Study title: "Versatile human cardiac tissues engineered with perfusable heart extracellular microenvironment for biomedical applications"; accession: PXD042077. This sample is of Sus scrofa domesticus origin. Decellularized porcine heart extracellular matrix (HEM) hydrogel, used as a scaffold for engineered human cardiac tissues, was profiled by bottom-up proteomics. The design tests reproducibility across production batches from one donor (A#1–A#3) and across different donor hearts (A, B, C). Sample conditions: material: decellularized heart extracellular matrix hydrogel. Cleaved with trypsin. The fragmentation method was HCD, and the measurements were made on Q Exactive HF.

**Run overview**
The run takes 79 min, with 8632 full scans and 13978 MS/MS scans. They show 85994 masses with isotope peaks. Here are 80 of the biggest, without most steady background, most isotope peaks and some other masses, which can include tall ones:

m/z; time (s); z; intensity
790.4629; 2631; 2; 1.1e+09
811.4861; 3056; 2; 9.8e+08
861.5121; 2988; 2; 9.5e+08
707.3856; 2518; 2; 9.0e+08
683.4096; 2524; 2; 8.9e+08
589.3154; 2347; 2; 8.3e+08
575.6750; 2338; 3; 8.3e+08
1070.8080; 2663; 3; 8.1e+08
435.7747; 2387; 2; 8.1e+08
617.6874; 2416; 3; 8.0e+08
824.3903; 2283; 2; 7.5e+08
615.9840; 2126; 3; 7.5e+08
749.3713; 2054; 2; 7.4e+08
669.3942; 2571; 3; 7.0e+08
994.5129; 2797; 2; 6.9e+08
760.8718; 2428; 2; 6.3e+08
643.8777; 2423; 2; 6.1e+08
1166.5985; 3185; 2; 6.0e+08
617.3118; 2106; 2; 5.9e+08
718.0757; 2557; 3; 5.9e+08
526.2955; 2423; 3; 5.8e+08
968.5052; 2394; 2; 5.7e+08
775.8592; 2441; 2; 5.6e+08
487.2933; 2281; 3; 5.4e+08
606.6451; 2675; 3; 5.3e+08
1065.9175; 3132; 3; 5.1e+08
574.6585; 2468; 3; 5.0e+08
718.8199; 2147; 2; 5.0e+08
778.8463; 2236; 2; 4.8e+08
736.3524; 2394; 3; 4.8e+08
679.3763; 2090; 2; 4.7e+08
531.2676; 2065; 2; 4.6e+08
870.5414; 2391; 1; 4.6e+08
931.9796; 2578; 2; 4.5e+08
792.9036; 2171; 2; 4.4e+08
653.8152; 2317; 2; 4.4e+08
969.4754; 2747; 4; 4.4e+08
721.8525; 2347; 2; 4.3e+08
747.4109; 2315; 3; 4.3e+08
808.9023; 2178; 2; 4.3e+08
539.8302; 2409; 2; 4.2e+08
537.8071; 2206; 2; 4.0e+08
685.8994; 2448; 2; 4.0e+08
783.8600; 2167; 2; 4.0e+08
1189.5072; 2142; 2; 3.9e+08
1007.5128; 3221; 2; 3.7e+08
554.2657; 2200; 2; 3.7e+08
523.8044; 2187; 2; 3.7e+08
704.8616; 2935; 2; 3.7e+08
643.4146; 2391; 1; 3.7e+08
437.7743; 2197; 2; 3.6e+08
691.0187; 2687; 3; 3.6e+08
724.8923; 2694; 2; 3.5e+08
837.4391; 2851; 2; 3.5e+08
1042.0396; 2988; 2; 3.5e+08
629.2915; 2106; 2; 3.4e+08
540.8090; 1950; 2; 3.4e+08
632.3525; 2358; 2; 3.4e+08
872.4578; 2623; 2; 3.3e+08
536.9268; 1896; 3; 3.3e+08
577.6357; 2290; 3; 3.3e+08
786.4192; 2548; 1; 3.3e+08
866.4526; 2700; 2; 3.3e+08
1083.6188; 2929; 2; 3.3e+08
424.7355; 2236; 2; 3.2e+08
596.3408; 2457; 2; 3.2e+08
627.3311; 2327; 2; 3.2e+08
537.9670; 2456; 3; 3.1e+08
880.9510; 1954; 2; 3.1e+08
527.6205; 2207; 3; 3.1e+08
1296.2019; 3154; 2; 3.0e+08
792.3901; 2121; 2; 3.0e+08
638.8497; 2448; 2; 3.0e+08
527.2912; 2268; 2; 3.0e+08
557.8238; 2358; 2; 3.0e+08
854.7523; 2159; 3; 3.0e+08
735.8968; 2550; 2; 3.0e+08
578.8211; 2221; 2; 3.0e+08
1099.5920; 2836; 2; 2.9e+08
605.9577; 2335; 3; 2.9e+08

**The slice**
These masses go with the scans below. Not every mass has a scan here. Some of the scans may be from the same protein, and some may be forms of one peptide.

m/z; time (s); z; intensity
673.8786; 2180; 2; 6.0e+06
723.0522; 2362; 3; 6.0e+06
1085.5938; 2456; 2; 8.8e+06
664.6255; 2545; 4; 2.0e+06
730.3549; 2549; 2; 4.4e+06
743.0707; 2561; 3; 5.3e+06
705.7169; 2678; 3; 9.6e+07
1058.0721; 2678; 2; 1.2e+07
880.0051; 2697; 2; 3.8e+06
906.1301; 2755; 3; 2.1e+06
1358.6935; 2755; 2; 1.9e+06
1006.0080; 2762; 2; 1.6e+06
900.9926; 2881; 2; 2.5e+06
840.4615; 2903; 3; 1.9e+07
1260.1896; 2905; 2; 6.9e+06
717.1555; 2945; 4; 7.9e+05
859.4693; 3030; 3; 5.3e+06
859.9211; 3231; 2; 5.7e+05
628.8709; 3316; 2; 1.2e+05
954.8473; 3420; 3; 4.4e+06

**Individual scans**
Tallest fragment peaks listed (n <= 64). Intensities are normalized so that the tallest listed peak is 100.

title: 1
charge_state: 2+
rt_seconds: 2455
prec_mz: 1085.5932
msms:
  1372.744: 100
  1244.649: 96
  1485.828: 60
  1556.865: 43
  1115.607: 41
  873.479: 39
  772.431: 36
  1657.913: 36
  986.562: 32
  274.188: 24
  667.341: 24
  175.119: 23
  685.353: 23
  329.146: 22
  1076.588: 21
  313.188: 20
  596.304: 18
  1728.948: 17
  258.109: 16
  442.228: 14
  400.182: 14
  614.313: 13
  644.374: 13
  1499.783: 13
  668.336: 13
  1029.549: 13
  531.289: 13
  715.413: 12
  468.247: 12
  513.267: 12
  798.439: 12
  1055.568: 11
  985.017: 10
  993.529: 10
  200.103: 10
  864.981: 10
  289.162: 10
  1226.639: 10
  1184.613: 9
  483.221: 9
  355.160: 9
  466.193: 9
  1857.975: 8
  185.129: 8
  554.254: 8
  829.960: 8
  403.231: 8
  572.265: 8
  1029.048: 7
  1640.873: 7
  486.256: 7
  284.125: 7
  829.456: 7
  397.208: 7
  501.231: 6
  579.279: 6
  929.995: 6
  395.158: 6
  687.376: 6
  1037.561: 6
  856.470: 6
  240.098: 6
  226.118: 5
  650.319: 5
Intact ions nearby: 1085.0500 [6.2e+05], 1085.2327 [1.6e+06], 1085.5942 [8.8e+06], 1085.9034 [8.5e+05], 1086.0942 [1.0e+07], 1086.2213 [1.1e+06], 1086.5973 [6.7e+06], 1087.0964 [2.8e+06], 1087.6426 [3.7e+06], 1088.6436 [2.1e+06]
Sequence: IAQEATALKEELTGALQEVR (0.99)
Protein: Catenin alpha-3 isoform X2 (A0A480P2K9)
What each peak is: 175.119 -> y1; 185.129 -> b2; 200.103 -> internal AQ; 240.098 -> internal QE-H2O; 258.109 -> internal QE; 274.188 -> y2; 313.188 -> b3; 329.146 -> internal AQE; 400.182 -> internal AQEA; 403.231 -> y3; 442.228 -> b4; 513.267 -> b5; 531.289 -> y4; 596.304 -> b6-H2O; 614.313 -> b6; 644.374 -> y5; 667.341 -> b7-H2O; 685.353 -> b7; 715.413 -> y6; 772.431 -> y7; 798.439 -> b8; 829.456 -> y15²⁺; 829.960 -> y15²⁺+i; 856.470 -> y16-NH3²⁺; 864.981 -> y16²⁺; 873.479 -> y8; 985.017 -> y18-NH3²⁺; 986.562 -> y9; 993.529 -> y18²⁺; 1029.048 -> y19²⁺; 1029.549 -> y19²⁺+i; 1037.561 -> b10-H2O; 1055.568 -> b10; 1076.588 -> precursor-H2O²⁺; 1115.607 -> y10; 1184.613 -> b11; 1226.639 -> y11-H2O; 1244.649 -> y11; 1372.744 -> y12; 1485.828 -> y13; 1556.865 -> y14; 1640.873 -> y15-NH3; 1657.913 -> y15; 1728.948 -> y16

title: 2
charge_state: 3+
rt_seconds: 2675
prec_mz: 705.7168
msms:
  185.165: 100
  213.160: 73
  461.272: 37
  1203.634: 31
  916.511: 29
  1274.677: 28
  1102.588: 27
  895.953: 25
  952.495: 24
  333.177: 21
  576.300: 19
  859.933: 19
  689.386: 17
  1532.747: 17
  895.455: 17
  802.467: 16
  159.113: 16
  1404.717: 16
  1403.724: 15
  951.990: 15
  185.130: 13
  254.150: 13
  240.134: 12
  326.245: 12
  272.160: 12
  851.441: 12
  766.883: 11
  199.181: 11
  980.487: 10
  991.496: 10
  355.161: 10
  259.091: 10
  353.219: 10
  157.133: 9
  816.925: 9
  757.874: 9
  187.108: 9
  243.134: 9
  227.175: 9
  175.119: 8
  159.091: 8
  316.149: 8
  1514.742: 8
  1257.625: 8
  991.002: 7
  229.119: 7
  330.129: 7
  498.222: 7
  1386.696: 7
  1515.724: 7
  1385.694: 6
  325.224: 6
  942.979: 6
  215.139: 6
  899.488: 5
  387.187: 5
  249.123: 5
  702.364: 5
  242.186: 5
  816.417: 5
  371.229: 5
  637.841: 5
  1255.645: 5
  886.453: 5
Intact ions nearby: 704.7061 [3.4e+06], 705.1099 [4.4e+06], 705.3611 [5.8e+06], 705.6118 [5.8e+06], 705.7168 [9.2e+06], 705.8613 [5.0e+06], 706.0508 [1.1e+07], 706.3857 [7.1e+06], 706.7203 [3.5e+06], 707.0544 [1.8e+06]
Sequence: VLLASVEEATWNLLDKGEK (0.99)
Protein: Catenin alpha-3 isoform X2 (A0A480P2K9)
What each peak is: 157.133 -> internal LA-CO; 159.091 -> immonium W; 159.113 -> internal SV-CO; 185.130 -> internal LA; 185.165 -> a2; 187.108 -> internal SV; 199.181 -> internal LL-CO; 213.160 -> b2; 227.175 -> internal LL; 229.119 -> internal VE; 254.150 -> internal LAS-H2O; 259.091 -> internal EE; 272.160 -> internal LAS; 316.149 -> y3-NH3; 326.245 -> b3; 330.129 -> internal EEA; 333.177 -> y3; 371.229 -> internal LASV; 387.187 -> internal ASVE; 461.272 -> y4; 576.300 -> y5; 637.841 -> y11²⁺; 689.386 -> y6; 702.364 -> y12²⁺; 757.874 -> y13-H2O²⁺; 766.883 -> y13²⁺; 802.467 -> y7; 816.417 -> y14²⁺; 816.925 -> y14²⁺+i; 859.933 -> y15²⁺; 886.453 -> y16-H2O²⁺; 895.455 -> y16²⁺; 895.953 -> y16²⁺+i; 899.488 -> y8-NH3; 916.511 -> y8; 951.990 -> y17²⁺; 952.495 -> y17²⁺+i; 1102.588 -> y9; 1203.634 -> y10; 1274.677 -> y11; 1385.694 -> y12-H2O; 1386.696 -> y12-NH3; 1403.724 -> y12; 1404.717 -> y12+i; 1514.742 -> y13-H2O; 1515.724 -> y13-NH3; 1532.747 -> y13

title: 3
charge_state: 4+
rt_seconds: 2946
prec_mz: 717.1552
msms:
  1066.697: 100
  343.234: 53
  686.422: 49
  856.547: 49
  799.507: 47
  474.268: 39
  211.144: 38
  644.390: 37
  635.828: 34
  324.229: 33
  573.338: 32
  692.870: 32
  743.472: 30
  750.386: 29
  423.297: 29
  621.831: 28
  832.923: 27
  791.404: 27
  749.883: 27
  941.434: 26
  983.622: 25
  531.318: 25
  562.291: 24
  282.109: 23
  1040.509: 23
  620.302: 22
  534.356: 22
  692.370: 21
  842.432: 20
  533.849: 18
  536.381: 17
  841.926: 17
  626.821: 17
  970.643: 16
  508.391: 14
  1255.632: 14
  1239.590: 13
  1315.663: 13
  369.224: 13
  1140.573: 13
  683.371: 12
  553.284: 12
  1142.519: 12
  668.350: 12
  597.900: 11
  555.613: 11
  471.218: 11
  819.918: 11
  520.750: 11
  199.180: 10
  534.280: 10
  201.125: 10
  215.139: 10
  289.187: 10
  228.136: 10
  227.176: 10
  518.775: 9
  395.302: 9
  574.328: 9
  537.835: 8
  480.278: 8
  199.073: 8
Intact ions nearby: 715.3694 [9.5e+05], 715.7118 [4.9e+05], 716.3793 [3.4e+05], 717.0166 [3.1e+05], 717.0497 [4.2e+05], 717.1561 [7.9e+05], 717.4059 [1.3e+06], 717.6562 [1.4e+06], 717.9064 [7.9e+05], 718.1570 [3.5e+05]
Sequence: KAIIDH(cam)VSDSFLDTTVPLLVLIEAAK (0.15); (cam)-KAIIDHVSDSFLDTTVPLLVLIEAAK (0.10)
These differ only in where the modification sits.
Protein: Catenin alpha-3 isoform X2 (A0A480P2K9), if the peptide is right
What each peak is for the first candidate: 201.125 -> y2-NH3; 289.187 -> y3; 324.229 -> internal PLL; 423.297 -> internal VPLL; 518.775 -> b9²⁺; 531.318 -> y5; 533.849 -> y10²⁺; 536.381 -> internal PLLVL; 553.284 -> b10-H2O²⁺; 562.291 -> b10²⁺; 626.821 -> b11-H2O²⁺; 635.828 -> b11²⁺; 644.390 -> y6; 683.371 -> b12-H2O²⁺; 692.370 -> b12²⁺; 692.870 -> b12²⁺+i; 743.472 -> y7; 749.883 -> b13²⁺; 750.386 -> b13²⁺+i; 791.404 -> b14-H2O²⁺; 841.926 -> b15-H2O²⁺; 842.432 -> b15-NH3²⁺; 856.547 -> y8; 1066.697 -> y10

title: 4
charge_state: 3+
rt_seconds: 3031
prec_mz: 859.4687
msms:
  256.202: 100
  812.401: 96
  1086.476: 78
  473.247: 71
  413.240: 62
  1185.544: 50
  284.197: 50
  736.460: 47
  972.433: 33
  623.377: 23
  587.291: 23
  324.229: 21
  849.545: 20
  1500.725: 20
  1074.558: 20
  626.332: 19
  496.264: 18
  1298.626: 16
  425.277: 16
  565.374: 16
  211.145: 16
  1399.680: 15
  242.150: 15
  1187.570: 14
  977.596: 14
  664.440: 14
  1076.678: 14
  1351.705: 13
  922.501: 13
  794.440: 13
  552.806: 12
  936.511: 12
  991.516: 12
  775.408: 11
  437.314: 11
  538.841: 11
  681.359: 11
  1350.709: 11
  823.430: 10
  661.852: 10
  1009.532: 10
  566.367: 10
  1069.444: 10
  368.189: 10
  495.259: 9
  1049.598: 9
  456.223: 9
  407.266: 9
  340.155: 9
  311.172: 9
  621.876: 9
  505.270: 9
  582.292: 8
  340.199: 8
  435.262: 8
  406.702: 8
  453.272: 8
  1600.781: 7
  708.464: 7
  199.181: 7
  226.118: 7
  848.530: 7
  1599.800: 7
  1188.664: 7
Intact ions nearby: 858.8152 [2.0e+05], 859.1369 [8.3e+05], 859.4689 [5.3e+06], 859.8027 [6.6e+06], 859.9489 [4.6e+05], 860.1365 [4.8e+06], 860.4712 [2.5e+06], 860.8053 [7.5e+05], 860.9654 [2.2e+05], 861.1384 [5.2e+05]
Sequence: (cam)-LLEPLIIQVTTLVNC(cam)PQNPSNR (0.70)
Protein: Catenin alpha-3 isoform X2 (A0A480P2K9), if the peptide is right
What each peak is: 211.145 -> internal PL; 226.118 -> internal PQ; 242.150 -> internal IQ; 256.202 -> a2; 284.197 -> b2; 324.229 -> internal PLI; 406.702 -> y7²⁺; 413.240 -> b3; 437.314 -> internal PLII; 453.272 -> internal LEPL; 456.223 -> y4-NH3; 473.247 -> y4; 565.374 -> internal PLIIQ; 587.291 -> y5; 623.377 -> b5; 664.440 -> internal PLIIQV; 708.464 -> a6; 736.460 -> b6; 812.401 -> y7; 849.545 -> b7; 972.433 -> y8; 977.596 -> b8; 1069.444 -> y9-NH3; 1076.678 -> b9; 1086.476 -> y9; 1185.544 -> y10; 1298.626 -> y11; 1399.680 -> y12; 1500.725 -> y13; 1599.800 -> y14

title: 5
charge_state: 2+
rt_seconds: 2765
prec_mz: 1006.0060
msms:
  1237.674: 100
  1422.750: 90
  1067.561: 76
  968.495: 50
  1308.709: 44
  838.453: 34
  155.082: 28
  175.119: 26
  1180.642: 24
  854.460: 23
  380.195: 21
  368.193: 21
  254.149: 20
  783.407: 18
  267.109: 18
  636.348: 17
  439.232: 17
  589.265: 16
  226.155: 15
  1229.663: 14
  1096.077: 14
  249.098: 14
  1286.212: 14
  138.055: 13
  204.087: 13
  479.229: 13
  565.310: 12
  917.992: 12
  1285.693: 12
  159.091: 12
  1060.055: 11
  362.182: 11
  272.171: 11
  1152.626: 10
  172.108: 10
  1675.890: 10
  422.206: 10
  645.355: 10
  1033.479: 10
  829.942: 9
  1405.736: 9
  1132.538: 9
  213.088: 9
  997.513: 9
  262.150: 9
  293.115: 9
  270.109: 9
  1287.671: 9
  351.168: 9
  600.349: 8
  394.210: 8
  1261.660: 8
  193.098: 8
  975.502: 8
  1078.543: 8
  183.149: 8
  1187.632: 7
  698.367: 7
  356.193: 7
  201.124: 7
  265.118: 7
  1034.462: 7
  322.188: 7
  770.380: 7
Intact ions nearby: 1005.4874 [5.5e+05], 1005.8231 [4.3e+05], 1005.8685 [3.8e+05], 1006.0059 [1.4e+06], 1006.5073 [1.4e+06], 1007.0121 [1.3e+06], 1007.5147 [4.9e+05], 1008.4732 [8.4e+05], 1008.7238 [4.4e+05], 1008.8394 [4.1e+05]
Sequence: GYDPGVNAGIVNAFATAAFR (0.99)
Protein: Lactoperoxidase (PXDN, A0A8D1MJU8)
What each peak is: 155.082 -> internal PG; 175.119 -> y1; 193.098 -> a2; 213.088 -> internal DP; 254.149 -> internal PGV; 270.109 -> internal DPG; 322.188 -> y2; 356.193 -> internal NAGI; 368.193 -> internal PGVN; 439.232 -> internal PGVNA; 565.310 -> y5; 589.265 -> b6; 636.348 -> y6; 783.407 -> y7; 829.942 -> y17-NH3²⁺; 838.453 -> y17²⁺; 854.460 -> y8; 968.495 -> y9; 1067.561 -> y10; 1180.642 -> y11; 1237.674 -> y12; 1308.709 -> y13; 1405.736 -> y14-NH3; 1422.750 -> y14; 1675.890 -> y17

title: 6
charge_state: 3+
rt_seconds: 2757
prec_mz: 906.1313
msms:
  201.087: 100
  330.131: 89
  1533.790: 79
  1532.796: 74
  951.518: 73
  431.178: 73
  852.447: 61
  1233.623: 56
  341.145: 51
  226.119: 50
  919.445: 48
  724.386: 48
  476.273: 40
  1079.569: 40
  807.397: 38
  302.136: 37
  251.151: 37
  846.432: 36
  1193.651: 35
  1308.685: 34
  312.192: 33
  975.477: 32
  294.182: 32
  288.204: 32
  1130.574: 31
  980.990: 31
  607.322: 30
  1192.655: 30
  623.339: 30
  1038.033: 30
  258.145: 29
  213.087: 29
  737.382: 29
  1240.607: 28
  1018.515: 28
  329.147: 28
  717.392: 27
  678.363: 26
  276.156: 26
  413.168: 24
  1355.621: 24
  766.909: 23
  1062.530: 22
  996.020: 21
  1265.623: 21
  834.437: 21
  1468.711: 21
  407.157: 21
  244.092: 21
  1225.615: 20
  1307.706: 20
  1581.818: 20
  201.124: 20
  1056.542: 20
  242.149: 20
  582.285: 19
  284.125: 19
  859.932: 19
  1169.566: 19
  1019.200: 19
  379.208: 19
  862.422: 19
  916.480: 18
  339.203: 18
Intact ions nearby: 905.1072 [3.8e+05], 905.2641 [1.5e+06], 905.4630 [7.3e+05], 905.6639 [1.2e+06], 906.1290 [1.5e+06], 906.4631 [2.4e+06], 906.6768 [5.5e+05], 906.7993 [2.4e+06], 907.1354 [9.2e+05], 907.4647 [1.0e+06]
Sequence: (ac)-SAETPITLTNNPQDLQVQTFTVEK (0.99)
Protein: a variant or close relative of Catenin alpha-3 isoform X2 (A0A480P2K9)
What each peak is: 201.087 -> b2; 258.145 -> y2-H2O; 276.156 -> y2; 294.182 -> internal TPI-H2O; 302.136 -> a3; 312.192 -> internal TPI; 330.131 -> b3; 341.145 -> internal PQD; 413.168 -> b4-H2O; 431.178 -> b4; 476.273 -> y4; 582.285 -> internal PQDLQ; 623.339 -> y5; 724.386 -> y6; 766.909 -> y13²⁺; 834.437 -> y7-H2O; 852.447 -> y7; 951.518 -> y8; 1079.569 -> y9; 1192.655 -> y10; 1193.651 -> y10+i; 1307.706 -> y11; 1532.796 -> y13; 1533.790 -> y13+i

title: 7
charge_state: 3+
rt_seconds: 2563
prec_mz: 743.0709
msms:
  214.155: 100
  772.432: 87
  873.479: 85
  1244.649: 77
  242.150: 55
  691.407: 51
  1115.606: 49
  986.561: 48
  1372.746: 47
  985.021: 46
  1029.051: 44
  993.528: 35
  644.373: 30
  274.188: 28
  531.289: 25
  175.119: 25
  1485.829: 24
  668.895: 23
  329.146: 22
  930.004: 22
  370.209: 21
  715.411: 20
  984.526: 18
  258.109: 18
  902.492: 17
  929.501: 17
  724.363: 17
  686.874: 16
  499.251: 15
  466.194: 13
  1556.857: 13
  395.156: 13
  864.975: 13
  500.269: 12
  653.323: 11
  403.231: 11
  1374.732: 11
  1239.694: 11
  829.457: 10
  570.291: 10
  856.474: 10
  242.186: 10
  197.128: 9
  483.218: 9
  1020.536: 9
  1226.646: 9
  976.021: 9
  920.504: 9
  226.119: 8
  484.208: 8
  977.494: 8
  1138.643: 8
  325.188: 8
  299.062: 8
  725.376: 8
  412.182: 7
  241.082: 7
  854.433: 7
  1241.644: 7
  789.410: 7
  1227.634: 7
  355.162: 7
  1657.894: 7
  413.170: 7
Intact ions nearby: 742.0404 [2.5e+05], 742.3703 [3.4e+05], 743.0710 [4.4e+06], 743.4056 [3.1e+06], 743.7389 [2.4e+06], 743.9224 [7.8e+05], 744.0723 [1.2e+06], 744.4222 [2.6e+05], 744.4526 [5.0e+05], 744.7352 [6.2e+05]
Against scan 1, this peptide measures about 57.02 Da heavier. Recurring here: scan 1's y11, y12, y13, y14, y15²⁺, y16²⁺, y18²⁺ and y19²⁺. Moved by the same mass: scan 1's b2 to 242.150, b3 to 370.209, b4 to 499.251, b5 to 570.291, b11 to 1241.644.
Sequence: (cam)-IAQEATALKEELTGALQEVR (0.80)
Protein: Catenin alpha-3 isoform X2 (A0A480P2K9), if the peptide is right
What each peak is: 175.119 -> y1; 214.155 -> a2; 242.150 -> b2; 242.186 -> internal LK; 258.109 -> internal QE; 274.188 -> y2; 329.146 -> internal AQE; 370.209 -> b3; 403.231 -> y3; 499.251 -> b4; 500.269 -> internal LKEE; 531.289 -> y4; 570.291 -> b5; 644.373 -> y5; 653.323 -> b6-H2O; 686.874 -> y12²⁺; 715.411 -> y6; 724.363 -> b7-H2O; 772.432 -> y7; 829.457 -> y15²⁺; 856.474 -> y16-NH3²⁺; 864.975 -> y16²⁺; 873.479 -> y8; 920.504 -> y17-H2O²⁺; 929.501 -> y17²⁺; 930.004 -> y17²⁺+i; 984.526 -> y18-H2O²⁺; 985.021 -> y18-NH3²⁺; 986.561 -> y9; 993.528 -> y18²⁺; 1020.536 -> y19-NH3²⁺; 1029.051 -> y19²⁺; 1115.606 -> y10; 1226.646 -> y11-H2O; 1241.644 -> b11; 1244.649 -> y11; 1372.746 -> y12; 1485.829 -> y13; 1556.857 -> y14

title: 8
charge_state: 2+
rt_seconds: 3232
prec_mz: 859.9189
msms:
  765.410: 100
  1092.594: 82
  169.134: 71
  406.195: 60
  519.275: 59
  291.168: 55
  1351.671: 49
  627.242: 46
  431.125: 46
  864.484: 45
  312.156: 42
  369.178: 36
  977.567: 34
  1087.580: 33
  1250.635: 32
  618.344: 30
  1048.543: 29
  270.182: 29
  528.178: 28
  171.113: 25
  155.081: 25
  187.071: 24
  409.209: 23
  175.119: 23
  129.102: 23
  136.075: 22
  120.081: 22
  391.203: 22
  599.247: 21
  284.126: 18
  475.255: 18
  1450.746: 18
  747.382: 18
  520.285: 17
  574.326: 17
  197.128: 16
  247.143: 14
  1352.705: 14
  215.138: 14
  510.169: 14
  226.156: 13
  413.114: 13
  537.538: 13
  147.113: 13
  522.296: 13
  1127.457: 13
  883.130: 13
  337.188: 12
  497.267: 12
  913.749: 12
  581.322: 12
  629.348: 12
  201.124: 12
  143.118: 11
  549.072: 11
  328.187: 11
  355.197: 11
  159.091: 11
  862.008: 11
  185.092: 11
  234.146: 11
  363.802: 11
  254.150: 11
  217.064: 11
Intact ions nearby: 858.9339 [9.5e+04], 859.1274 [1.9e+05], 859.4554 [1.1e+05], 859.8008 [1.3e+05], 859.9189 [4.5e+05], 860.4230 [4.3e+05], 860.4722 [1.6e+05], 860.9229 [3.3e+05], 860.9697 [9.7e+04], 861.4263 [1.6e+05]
Sequence: C(pyrocam)TEGPVDLVFVIDGSK (0.70)
Protein: Matrilin-2 (MATN2, A0A287AXD3), if the peptide is right
What each peak is: 120.081 -> immonium F; 129.102 -> y1-H2O; 147.113 -> y1; 155.081 -> internal GP; 169.134 -> internal PV-CO; 187.071 -> internal EG; 197.128 -> internal PV; 217.064 -> a2; 234.146 -> y2; 247.143 -> internal VF; 254.150 -> internal GPV; 284.126 -> internal EGP; 291.168 -> y3; 312.156 -> internal PVD; 328.187 -> internal VDL; 369.178 -> internal GPVD; 406.195 -> y4; 413.114 -> b4-H2O; 431.125 -> b4; 475.255 -> internal DLVF; 510.169 -> b5-H2O; 519.275 -> y5; 528.178 -> b5; 599.247 -> a6; 618.344 -> y6; 627.242 -> b6; 765.410 -> y7; 864.484 -> y8; 977.567 -> y9; 1092.594 -> y10

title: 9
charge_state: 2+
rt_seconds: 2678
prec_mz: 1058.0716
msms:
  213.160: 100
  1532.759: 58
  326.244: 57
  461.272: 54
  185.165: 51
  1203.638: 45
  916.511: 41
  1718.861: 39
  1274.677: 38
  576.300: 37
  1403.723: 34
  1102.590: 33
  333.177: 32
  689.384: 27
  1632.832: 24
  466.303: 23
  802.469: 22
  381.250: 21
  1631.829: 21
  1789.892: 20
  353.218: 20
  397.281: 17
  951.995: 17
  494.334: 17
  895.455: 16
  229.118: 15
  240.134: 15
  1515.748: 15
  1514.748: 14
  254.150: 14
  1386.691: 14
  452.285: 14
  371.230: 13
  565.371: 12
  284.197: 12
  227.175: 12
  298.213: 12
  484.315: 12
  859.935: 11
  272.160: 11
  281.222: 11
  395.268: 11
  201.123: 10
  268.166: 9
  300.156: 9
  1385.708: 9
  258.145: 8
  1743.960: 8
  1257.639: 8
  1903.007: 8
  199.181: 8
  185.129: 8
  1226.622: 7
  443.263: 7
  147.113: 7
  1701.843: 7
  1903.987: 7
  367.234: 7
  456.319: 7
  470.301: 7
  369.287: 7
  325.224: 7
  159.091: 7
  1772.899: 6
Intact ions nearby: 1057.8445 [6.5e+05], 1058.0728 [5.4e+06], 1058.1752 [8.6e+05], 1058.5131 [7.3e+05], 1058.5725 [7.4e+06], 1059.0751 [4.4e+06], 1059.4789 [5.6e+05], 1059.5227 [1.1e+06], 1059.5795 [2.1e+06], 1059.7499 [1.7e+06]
The same neutral mass as scan 2, in a different charge state and at about the same time. The peaks in common include scan 2's y9, y10, y11, y12, y13, y15²⁺, y16²⁺ and y17²⁺.
Sequence: VLLASVEEATWNLLDKGEK (0.99)
Protein: Catenin alpha-3 isoform X2 (A0A480P2K9)
What each peak is: 147.113 -> y1; 159.091 -> immonium W; 185.129 -> internal LA; 185.165 -> a2; 199.181 -> internal LL-CO; 201.123 -> internal VE-CO; 213.160 -> b2; 227.175 -> internal LL; 229.118 -> internal VE; 254.150 -> internal LAS-H2O; 258.145 -> y2-H2O; 272.160 -> internal LAS; 298.213 -> internal LLA; 326.244 -> b3; 333.177 -> y3; 369.287 -> a4; 371.230 -> internal LASV; 397.281 -> b4; 443.263 -> y4-H2O; 456.319 -> a5; 461.272 -> y4; 466.303 -> b5-H2O; 470.301 -> internal LLDK; 484.315 -> b5; 565.371 -> b6-H2O; 576.300 -> y5; 689.384 -> y6; 802.469 -> y7; 859.935 -> y15²⁺; 895.455 -> y16²⁺; 916.511 -> y8; 951.995 -> y17²⁺; 1102.590 -> y9; 1203.638 -> y10; 1257.639 -> y11-NH3; 1274.677 -> y11; 1385.708 -> y12-H2O; 1386.691 -> y12-NH3; 1403.723 -> y12; 1514.748 -> y13-H2O; 1515.748 -> y13-NH3; 1532.759 -> y13; 1631.829 -> y14; 1632.832 -> y14+i; 1701.843 -> y15-NH3; 1718.861 -> y15; 1789.892 -> y16

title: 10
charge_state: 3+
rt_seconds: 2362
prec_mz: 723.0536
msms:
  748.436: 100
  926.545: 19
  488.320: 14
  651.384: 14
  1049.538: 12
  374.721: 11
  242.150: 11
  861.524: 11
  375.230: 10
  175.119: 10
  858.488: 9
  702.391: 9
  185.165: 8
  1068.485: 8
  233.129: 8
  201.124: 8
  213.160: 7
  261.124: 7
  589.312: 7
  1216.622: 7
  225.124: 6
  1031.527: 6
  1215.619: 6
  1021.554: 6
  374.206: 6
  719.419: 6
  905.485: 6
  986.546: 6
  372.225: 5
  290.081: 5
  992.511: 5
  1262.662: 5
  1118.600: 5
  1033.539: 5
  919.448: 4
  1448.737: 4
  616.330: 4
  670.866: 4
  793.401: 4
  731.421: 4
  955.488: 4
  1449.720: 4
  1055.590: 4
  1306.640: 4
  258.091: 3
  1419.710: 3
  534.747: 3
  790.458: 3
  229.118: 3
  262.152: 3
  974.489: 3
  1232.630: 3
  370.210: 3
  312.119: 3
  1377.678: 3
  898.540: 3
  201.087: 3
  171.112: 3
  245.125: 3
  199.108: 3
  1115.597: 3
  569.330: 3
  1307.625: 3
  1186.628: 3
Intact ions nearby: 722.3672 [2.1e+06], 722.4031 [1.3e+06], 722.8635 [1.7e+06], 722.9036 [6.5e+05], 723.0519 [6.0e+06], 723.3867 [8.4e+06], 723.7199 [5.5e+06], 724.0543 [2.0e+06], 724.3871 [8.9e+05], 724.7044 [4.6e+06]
Sequence: LQQVLHADSGPC(cam)LPYLLSR (0.99)
Protein: Serpin family F member 2 (SERPINF2, A0A4X1U3Z8)
What each peak is: 175.119 -> y1; 185.165 -> internal VL-CO; 201.124 -> internal LS; 213.160 -> internal VL; 225.124 -> b2-NH3; 233.129 -> internal PY-CO; 242.150 -> b2; 245.125 -> y2-NH3; 258.091 -> internal PC(cam); 261.124 -> internal PY; 262.152 -> y2; 370.210 -> b3; 374.206 -> internal LPY; 374.721 -> y6²⁺; 375.230 -> y3; 488.320 -> y4; 651.384 -> y5; 702.391 -> b6-NH3; 719.419 -> b6; 731.421 -> y6-NH3; 748.436 -> y6; 790.458 -> b7; 793.401 -> y14²⁺; 861.524 -> y7; 905.485 -> b8; 992.511 -> b9; 1021.554 -> y8; 1031.527 -> b10-H2O; 1049.538 -> b10; 1118.600 -> y9; 1262.662 -> y11; 1306.640 -> b12; 1377.678 -> y12; 1419.710 -> b13; 1448.737 -> y13

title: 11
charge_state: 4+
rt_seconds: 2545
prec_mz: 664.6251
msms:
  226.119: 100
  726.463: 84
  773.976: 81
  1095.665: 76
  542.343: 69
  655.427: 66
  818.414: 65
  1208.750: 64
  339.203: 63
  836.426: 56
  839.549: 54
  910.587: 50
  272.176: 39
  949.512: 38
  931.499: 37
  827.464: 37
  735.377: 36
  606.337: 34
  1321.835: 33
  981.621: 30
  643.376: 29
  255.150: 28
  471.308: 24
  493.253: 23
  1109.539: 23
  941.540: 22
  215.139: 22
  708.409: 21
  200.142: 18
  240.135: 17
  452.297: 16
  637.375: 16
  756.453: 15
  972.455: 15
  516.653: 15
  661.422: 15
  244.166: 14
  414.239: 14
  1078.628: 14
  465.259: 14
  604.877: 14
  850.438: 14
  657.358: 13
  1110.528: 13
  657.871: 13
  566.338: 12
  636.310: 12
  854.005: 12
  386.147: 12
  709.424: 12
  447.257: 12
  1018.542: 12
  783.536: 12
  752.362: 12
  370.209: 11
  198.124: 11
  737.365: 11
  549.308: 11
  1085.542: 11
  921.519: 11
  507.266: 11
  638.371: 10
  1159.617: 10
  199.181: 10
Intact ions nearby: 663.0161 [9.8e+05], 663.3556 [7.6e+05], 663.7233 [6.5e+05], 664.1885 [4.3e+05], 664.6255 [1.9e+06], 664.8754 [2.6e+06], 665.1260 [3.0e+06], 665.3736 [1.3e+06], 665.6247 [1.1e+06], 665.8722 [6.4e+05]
Sequence: VAANHLETLC(cam)PQIINAALALAARPK (0.99)
Protein: Catenin alpha-3 isoform X2 (A0A480P2K9)
What each peak is: 198.124 -> internal PQ-CO; 215.139 -> internal TL; 226.119 -> internal PQ; 244.166 -> y2; 339.203 -> internal PQI; 370.209 -> internal INAA; 386.147 -> internal C(cam)PQ; 465.259 -> a5; 471.308 -> y4; 493.253 -> b5; 542.343 -> y5; 604.877 -> y12²⁺; 606.337 -> b6; 655.427 -> y6; 661.422 -> y13²⁺; 726.463 -> y7; 735.377 -> b7; 773.976 -> y15²⁺; 818.414 -> b8-H2O; 836.426 -> b8; 839.549 -> y8; 910.587 -> y9; 921.519 -> a9; 931.499 -> b9-H2O; 949.512 -> b9; 981.621 -> y10; 1095.665 -> y11; 1109.539 -> b10; 1208.750 -> y12; 1321.835 -> y13

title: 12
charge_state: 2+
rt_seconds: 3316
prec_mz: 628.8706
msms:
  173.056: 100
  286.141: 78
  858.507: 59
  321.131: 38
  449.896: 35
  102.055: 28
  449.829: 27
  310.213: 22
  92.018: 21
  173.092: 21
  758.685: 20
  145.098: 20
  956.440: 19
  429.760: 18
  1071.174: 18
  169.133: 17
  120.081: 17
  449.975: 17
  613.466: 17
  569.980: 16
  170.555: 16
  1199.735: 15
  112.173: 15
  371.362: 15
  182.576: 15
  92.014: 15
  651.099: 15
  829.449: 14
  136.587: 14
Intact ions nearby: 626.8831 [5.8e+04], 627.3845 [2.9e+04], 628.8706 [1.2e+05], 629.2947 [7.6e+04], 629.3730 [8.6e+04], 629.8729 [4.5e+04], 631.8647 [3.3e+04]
Sequence: TPSLAKAIAAWK (0.60)
Protein: Spectrin alpha chain, erythrocytic 1 (SPTA1, A0A8D1I5R7), if the peptide is right
What each peak is: 286.141 -> b3; 429.760 -> y8²⁺; 858.507 -> y8

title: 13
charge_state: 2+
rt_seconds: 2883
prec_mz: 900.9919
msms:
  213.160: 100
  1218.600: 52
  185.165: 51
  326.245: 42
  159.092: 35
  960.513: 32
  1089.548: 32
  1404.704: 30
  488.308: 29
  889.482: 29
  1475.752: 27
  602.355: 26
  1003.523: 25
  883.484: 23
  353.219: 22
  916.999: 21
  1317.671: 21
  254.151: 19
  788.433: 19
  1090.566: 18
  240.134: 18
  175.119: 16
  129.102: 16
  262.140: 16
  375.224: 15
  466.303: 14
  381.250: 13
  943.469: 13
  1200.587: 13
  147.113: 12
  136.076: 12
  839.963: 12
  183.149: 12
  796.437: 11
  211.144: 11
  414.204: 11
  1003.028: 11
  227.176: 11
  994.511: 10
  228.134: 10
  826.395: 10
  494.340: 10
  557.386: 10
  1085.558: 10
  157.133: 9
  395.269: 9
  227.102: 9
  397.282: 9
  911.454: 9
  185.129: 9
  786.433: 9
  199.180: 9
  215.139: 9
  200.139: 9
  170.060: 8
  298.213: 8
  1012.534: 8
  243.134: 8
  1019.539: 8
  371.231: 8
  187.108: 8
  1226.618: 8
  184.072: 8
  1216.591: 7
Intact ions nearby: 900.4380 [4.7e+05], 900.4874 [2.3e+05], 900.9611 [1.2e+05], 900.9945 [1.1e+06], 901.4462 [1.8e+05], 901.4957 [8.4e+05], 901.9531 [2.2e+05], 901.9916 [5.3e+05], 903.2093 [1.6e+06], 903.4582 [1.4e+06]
Relative to scan 2, the neutral mass is about 314.16 Da lighter. Recurring here: that scan's b2 and b3. Shifted by that mass: scan 2's y4 to 147.113 (y1 here), y5 to 262.140 (y2 here), y6 to 375.224 (y3 here), y7 to 488.308 (y4 here), y8 to 602.355 (y5 here).
Sequence: VLLASVEEATWNLLDK (0.99)
Protein: Catenin alpha-3 isoform X2 (A0A480P2K9)
What each peak is: 129.102 -> y1-H2O; 147.113 -> y1; 157.133 -> internal LA-CO; 159.092 -> immonium W; 185.129 -> internal LA; 185.165 -> a2; 187.108 -> internal SV; 199.180 -> internal LL-CO; 200.139 -> internal NL-CO; 213.160 -> b2; 227.176 -> internal LL; 228.134 -> internal NL; 262.140 -> y2; 298.213 -> internal LLA; 326.245 -> b3; 371.231 -> internal LASV; 375.224 -> y3; 397.282 -> b4; 466.303 -> b5-H2O; 488.308 -> y4; 602.355 -> y5; 788.433 -> y6; 889.482 -> y7; 960.513 -> y8; 1089.548 -> y9; 1200.587 -> y10-H2O; 1218.600 -> y10; 1317.671 -> y11; 1404.704 -> y12; 1475.752 -> y13

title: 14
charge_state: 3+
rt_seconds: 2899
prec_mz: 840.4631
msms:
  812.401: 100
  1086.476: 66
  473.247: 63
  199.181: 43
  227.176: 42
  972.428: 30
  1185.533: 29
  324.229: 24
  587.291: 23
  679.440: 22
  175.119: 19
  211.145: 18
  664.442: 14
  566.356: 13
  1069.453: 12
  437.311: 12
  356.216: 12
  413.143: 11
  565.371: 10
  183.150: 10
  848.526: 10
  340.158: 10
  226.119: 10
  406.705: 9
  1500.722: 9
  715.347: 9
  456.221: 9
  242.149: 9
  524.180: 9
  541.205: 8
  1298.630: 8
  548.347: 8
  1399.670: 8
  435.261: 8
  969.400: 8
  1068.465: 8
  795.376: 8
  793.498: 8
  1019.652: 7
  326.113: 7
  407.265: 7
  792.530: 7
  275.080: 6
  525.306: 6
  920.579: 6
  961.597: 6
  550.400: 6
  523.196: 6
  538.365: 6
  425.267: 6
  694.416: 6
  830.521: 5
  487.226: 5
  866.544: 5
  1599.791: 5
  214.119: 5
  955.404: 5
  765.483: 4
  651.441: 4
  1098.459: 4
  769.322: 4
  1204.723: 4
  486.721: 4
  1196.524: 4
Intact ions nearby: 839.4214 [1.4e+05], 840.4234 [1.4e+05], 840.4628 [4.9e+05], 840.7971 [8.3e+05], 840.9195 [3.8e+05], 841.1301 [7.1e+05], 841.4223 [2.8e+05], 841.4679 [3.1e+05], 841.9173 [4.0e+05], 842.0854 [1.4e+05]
Sequence: LLEPLIIQVTTLVNC(cam)PQNPSNR (0.99)
Protein: Catenin alpha-3 isoform X2 (A0A480P2K9)
What each peak is: 175.119 -> y1; 183.150 -> internal PL-CO; 199.181 -> a2; 211.145 -> internal PL; 214.119 -> internal VN; 226.119 -> internal PQ; 227.176 -> b2; 242.149 -> internal IQ; 275.080 -> internal NC(cam); 324.229 -> internal PLI; 356.216 -> b3; 406.705 -> y7²⁺; 435.261 -> b4-H2O; 437.311 -> internal PLII; 456.221 -> y4-NH3; 473.247 -> y4; 486.721 -> y8²⁺; 487.226 -> y8²⁺+i; 548.347 -> b5-H2O; 565.371 -> internal PLIIQ; 566.356 -> b5; 587.291 -> y5; 651.441 -> a6; 664.442 -> internal PLIIQV; 679.440 -> b6; 715.347 -> y6; 792.530 -> b7; 795.376 -> y7-NH3; 812.401 -> y7; 920.579 -> b8; 955.404 -> y8-NH3; 972.428 -> y8; 1019.652 -> b9; 1068.465 -> y9-H2O; 1069.453 -> y9-NH3; 1086.476 -> y9; 1185.533 -> y10; 1204.723 -> b11-NH3; 1298.630 -> y11; 1399.670 -> y12; 1500.722 -> y13; 1599.791 -> y14

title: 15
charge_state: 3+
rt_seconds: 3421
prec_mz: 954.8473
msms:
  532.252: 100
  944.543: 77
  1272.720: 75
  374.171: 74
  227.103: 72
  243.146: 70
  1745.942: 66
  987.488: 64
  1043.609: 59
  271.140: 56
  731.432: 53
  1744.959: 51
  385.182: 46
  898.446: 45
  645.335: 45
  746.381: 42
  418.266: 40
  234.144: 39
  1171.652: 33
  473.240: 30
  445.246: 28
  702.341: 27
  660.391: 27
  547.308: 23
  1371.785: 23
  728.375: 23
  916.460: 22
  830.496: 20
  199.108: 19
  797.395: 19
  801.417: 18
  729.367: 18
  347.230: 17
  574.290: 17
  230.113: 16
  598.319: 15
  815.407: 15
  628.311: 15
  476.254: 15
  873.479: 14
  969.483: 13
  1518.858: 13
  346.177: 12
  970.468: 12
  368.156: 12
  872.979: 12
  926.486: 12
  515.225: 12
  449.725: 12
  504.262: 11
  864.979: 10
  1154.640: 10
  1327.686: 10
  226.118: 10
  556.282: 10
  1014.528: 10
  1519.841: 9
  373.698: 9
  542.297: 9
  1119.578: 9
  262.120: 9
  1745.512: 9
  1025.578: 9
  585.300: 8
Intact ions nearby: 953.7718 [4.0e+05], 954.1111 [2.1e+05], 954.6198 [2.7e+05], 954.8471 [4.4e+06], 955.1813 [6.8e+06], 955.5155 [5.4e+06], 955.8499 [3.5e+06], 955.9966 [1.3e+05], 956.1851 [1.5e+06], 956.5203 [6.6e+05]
Sequence: (cam)-NVNFLTSTAIPEFVTQVNVALEALSK (0.70)
Protein: Catenin alpha-3 isoform X2 (A0A480P2K9), if the peptide is right
What each peak is: 199.108 -> internal PE-CO; 227.103 -> internal PE; 230.113 -> internal TQ; 234.144 -> y2; 243.146 -> a2; 262.120 -> internal NF; 271.140 -> b2; 347.230 -> y3; 368.156 -> b3-NH3; 374.171 -> internal PEF; 385.182 -> b3; 418.266 -> y4; 473.240 -> internal PEFV; 515.225 -> b4-NH3; 532.252 -> b4; 547.308 -> y5; 574.290 -> internal PEFVT; 628.311 -> b5-NH3; 645.335 -> b5; 660.391 -> y6; 702.341 -> internal PEFVTQ; 728.375 -> b6-H2O; 729.367 -> b6-NH3; 731.432 -> y7; 746.381 -> b6; 815.407 -> b7-H2O; 830.496 -> y8; 872.979 -> y16²⁺; 873.479 -> y16²⁺+i; 916.460 -> b8-H2O; 944.543 -> y9; 987.488 -> b9-H2O; 1043.609 -> y10; 1154.640 -> y11-NH3; 1171.652 -> y11; 1272.720 -> y12; 1371.785 -> y13; 1518.858 -> y14; 1744.959 -> y16

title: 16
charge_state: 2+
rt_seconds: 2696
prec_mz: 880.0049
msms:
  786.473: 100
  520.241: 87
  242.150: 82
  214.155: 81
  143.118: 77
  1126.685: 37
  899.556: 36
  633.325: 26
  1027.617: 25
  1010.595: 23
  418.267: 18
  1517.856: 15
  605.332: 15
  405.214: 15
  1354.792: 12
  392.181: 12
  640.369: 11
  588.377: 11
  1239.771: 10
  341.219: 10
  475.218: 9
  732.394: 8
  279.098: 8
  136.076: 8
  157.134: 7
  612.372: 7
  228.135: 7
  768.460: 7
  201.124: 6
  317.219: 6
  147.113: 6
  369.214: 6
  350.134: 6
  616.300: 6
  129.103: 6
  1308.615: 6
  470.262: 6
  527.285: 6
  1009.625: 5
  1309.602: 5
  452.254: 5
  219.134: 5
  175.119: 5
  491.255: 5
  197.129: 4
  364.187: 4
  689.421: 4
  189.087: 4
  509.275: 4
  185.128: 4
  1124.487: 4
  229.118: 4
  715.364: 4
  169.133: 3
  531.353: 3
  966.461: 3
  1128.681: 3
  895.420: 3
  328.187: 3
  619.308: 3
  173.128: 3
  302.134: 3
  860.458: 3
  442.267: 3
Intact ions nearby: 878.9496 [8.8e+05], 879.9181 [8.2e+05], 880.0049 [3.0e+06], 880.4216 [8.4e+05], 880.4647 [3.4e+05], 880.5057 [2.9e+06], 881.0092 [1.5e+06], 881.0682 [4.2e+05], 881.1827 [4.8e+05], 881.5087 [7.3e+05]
Sequence: (cam)-LAYDIVQLPTGLTGIK (0.65)
Protein: Heat shock 70 kDa protein 4 (HSPA4, A0A8D1Y8A4), if the peptide is right
What each peak is: 129.103 -> y1-H2O; 136.076 -> immonium Y; 143.118 -> a1; 147.113 -> y1; 201.124 -> internal DI-CO; 214.155 -> a2; 228.135 -> internal VQ; 229.118 -> internal DI; 242.150 -> b2; 279.098 -> internal YD; 317.219 -> y3; 328.187 -> internal DIV; 341.219 -> internal IVQ; 350.134 -> internal AYD; 369.214 -> internal LPTG; 392.181 -> internal YDI; 405.214 -> b3; 418.267 -> y4; 470.262 -> internal PTGLT; 520.241 -> b4; 527.285 -> internal PTGLTG; 531.353 -> y5; 588.377 -> y6; 605.332 -> a5; 633.325 -> b5; 689.421 -> y7; 732.394 -> b6; 768.460 -> y8-H2O; 786.473 -> y8; 860.458 -> b7; 899.556 -> y9; 1010.595 -> y10-NH3; 1027.617 -> y10; 1126.685 -> y11; 1239.771 -> y12; 1354.792 -> y13; 1517.856 -> y14

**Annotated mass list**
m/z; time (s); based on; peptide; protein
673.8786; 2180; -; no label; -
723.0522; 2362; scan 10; LQQVLHADSGPC(cam)LPYLLSR; SERPINF2
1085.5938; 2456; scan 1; IAQEATALKEELTGALQEVR; Catenin alpha-3 isoform X2 (A0A480P2K9)
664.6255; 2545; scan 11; VAANHLETLC(cam)PQIINAALALAARPK; Catenin alpha-3 isoform X2 (A0A480P2K9)
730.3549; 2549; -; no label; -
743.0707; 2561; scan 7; (cam)-IAQEATALKEELTGALQEVR (uncertain); Catenin alpha-3 isoform X2 (A0A480P2K9), if the peptide is right
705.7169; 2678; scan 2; VLLASVEEATWNLLDKGEK; Catenin alpha-3 isoform X2 (A0A480P2K9)
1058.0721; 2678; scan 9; VLLASVEEATWNLLDKGEK; Catenin alpha-3 isoform X2 (A0A480P2K9)
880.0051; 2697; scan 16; (cam)-LAYDIVQLPTGLTGIK (uncertain); HSPA4, if the peptide is right
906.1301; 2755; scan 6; (ac)-SAETPITLTNNPQDLQVQTFTVEK; a variant or close relative of Catenin alpha-3 isoform X2 (A0A480P2K9)
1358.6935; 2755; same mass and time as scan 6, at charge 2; (ac)-SAETPITLTNNPQDLQVQTFTVEK; a variant or close relative of Catenin alpha-3 isoform X2 (A0A480P2K9)
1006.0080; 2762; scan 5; GYDPGVNAGIVNAFATAAFR; PXDN
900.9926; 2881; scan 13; VLLASVEEATWNLLDK; Catenin alpha-3 isoform X2 (A0A480P2K9)
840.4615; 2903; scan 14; LLEPLIIQVTTLVNC(cam)PQNPSNR; Catenin alpha-3 isoform X2 (A0A480P2K9)
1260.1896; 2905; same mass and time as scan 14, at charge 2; LLEPLIIQVTTLVNC(cam)PQNPSNR; Catenin alpha-3 isoform X2 (A0A480P2K9)
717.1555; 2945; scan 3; KAIIDH(cam)VSDSFLDTTVPLLVLIEAAK (only a guess); Catenin alpha-3 isoform X2 (A0A480P2K9), if the peptide is right
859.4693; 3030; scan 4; (cam)-LLEPLIIQVTTLVNC(cam)PQNPSNR (uncertain); Catenin alpha-3 isoform X2 (A0A480P2K9), if the peptide is right
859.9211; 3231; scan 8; C(pyrocam)TEGPVDLVFVIDGSK (uncertain); MATN2, if the peptide is right
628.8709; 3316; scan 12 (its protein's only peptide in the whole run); TPSLAKAIAAWK (uncertain); SPTA1, if the peptide is right (rests on one peptide)
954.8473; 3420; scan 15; (cam)-NVNFLTSTAIPEFVTQVNVALEALSK (uncertain); Catenin alpha-3 isoform X2 (A0A480P2K9), if the peptide is right

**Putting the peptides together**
- Scans 1, 2, 6, 9, 11, 13 and 14: 6 peptides of Catenin alpha-3 isoform X2 (A0A480P2K9) or of its close relatives. Scans 3, 4, 7 and 15 may belong here too.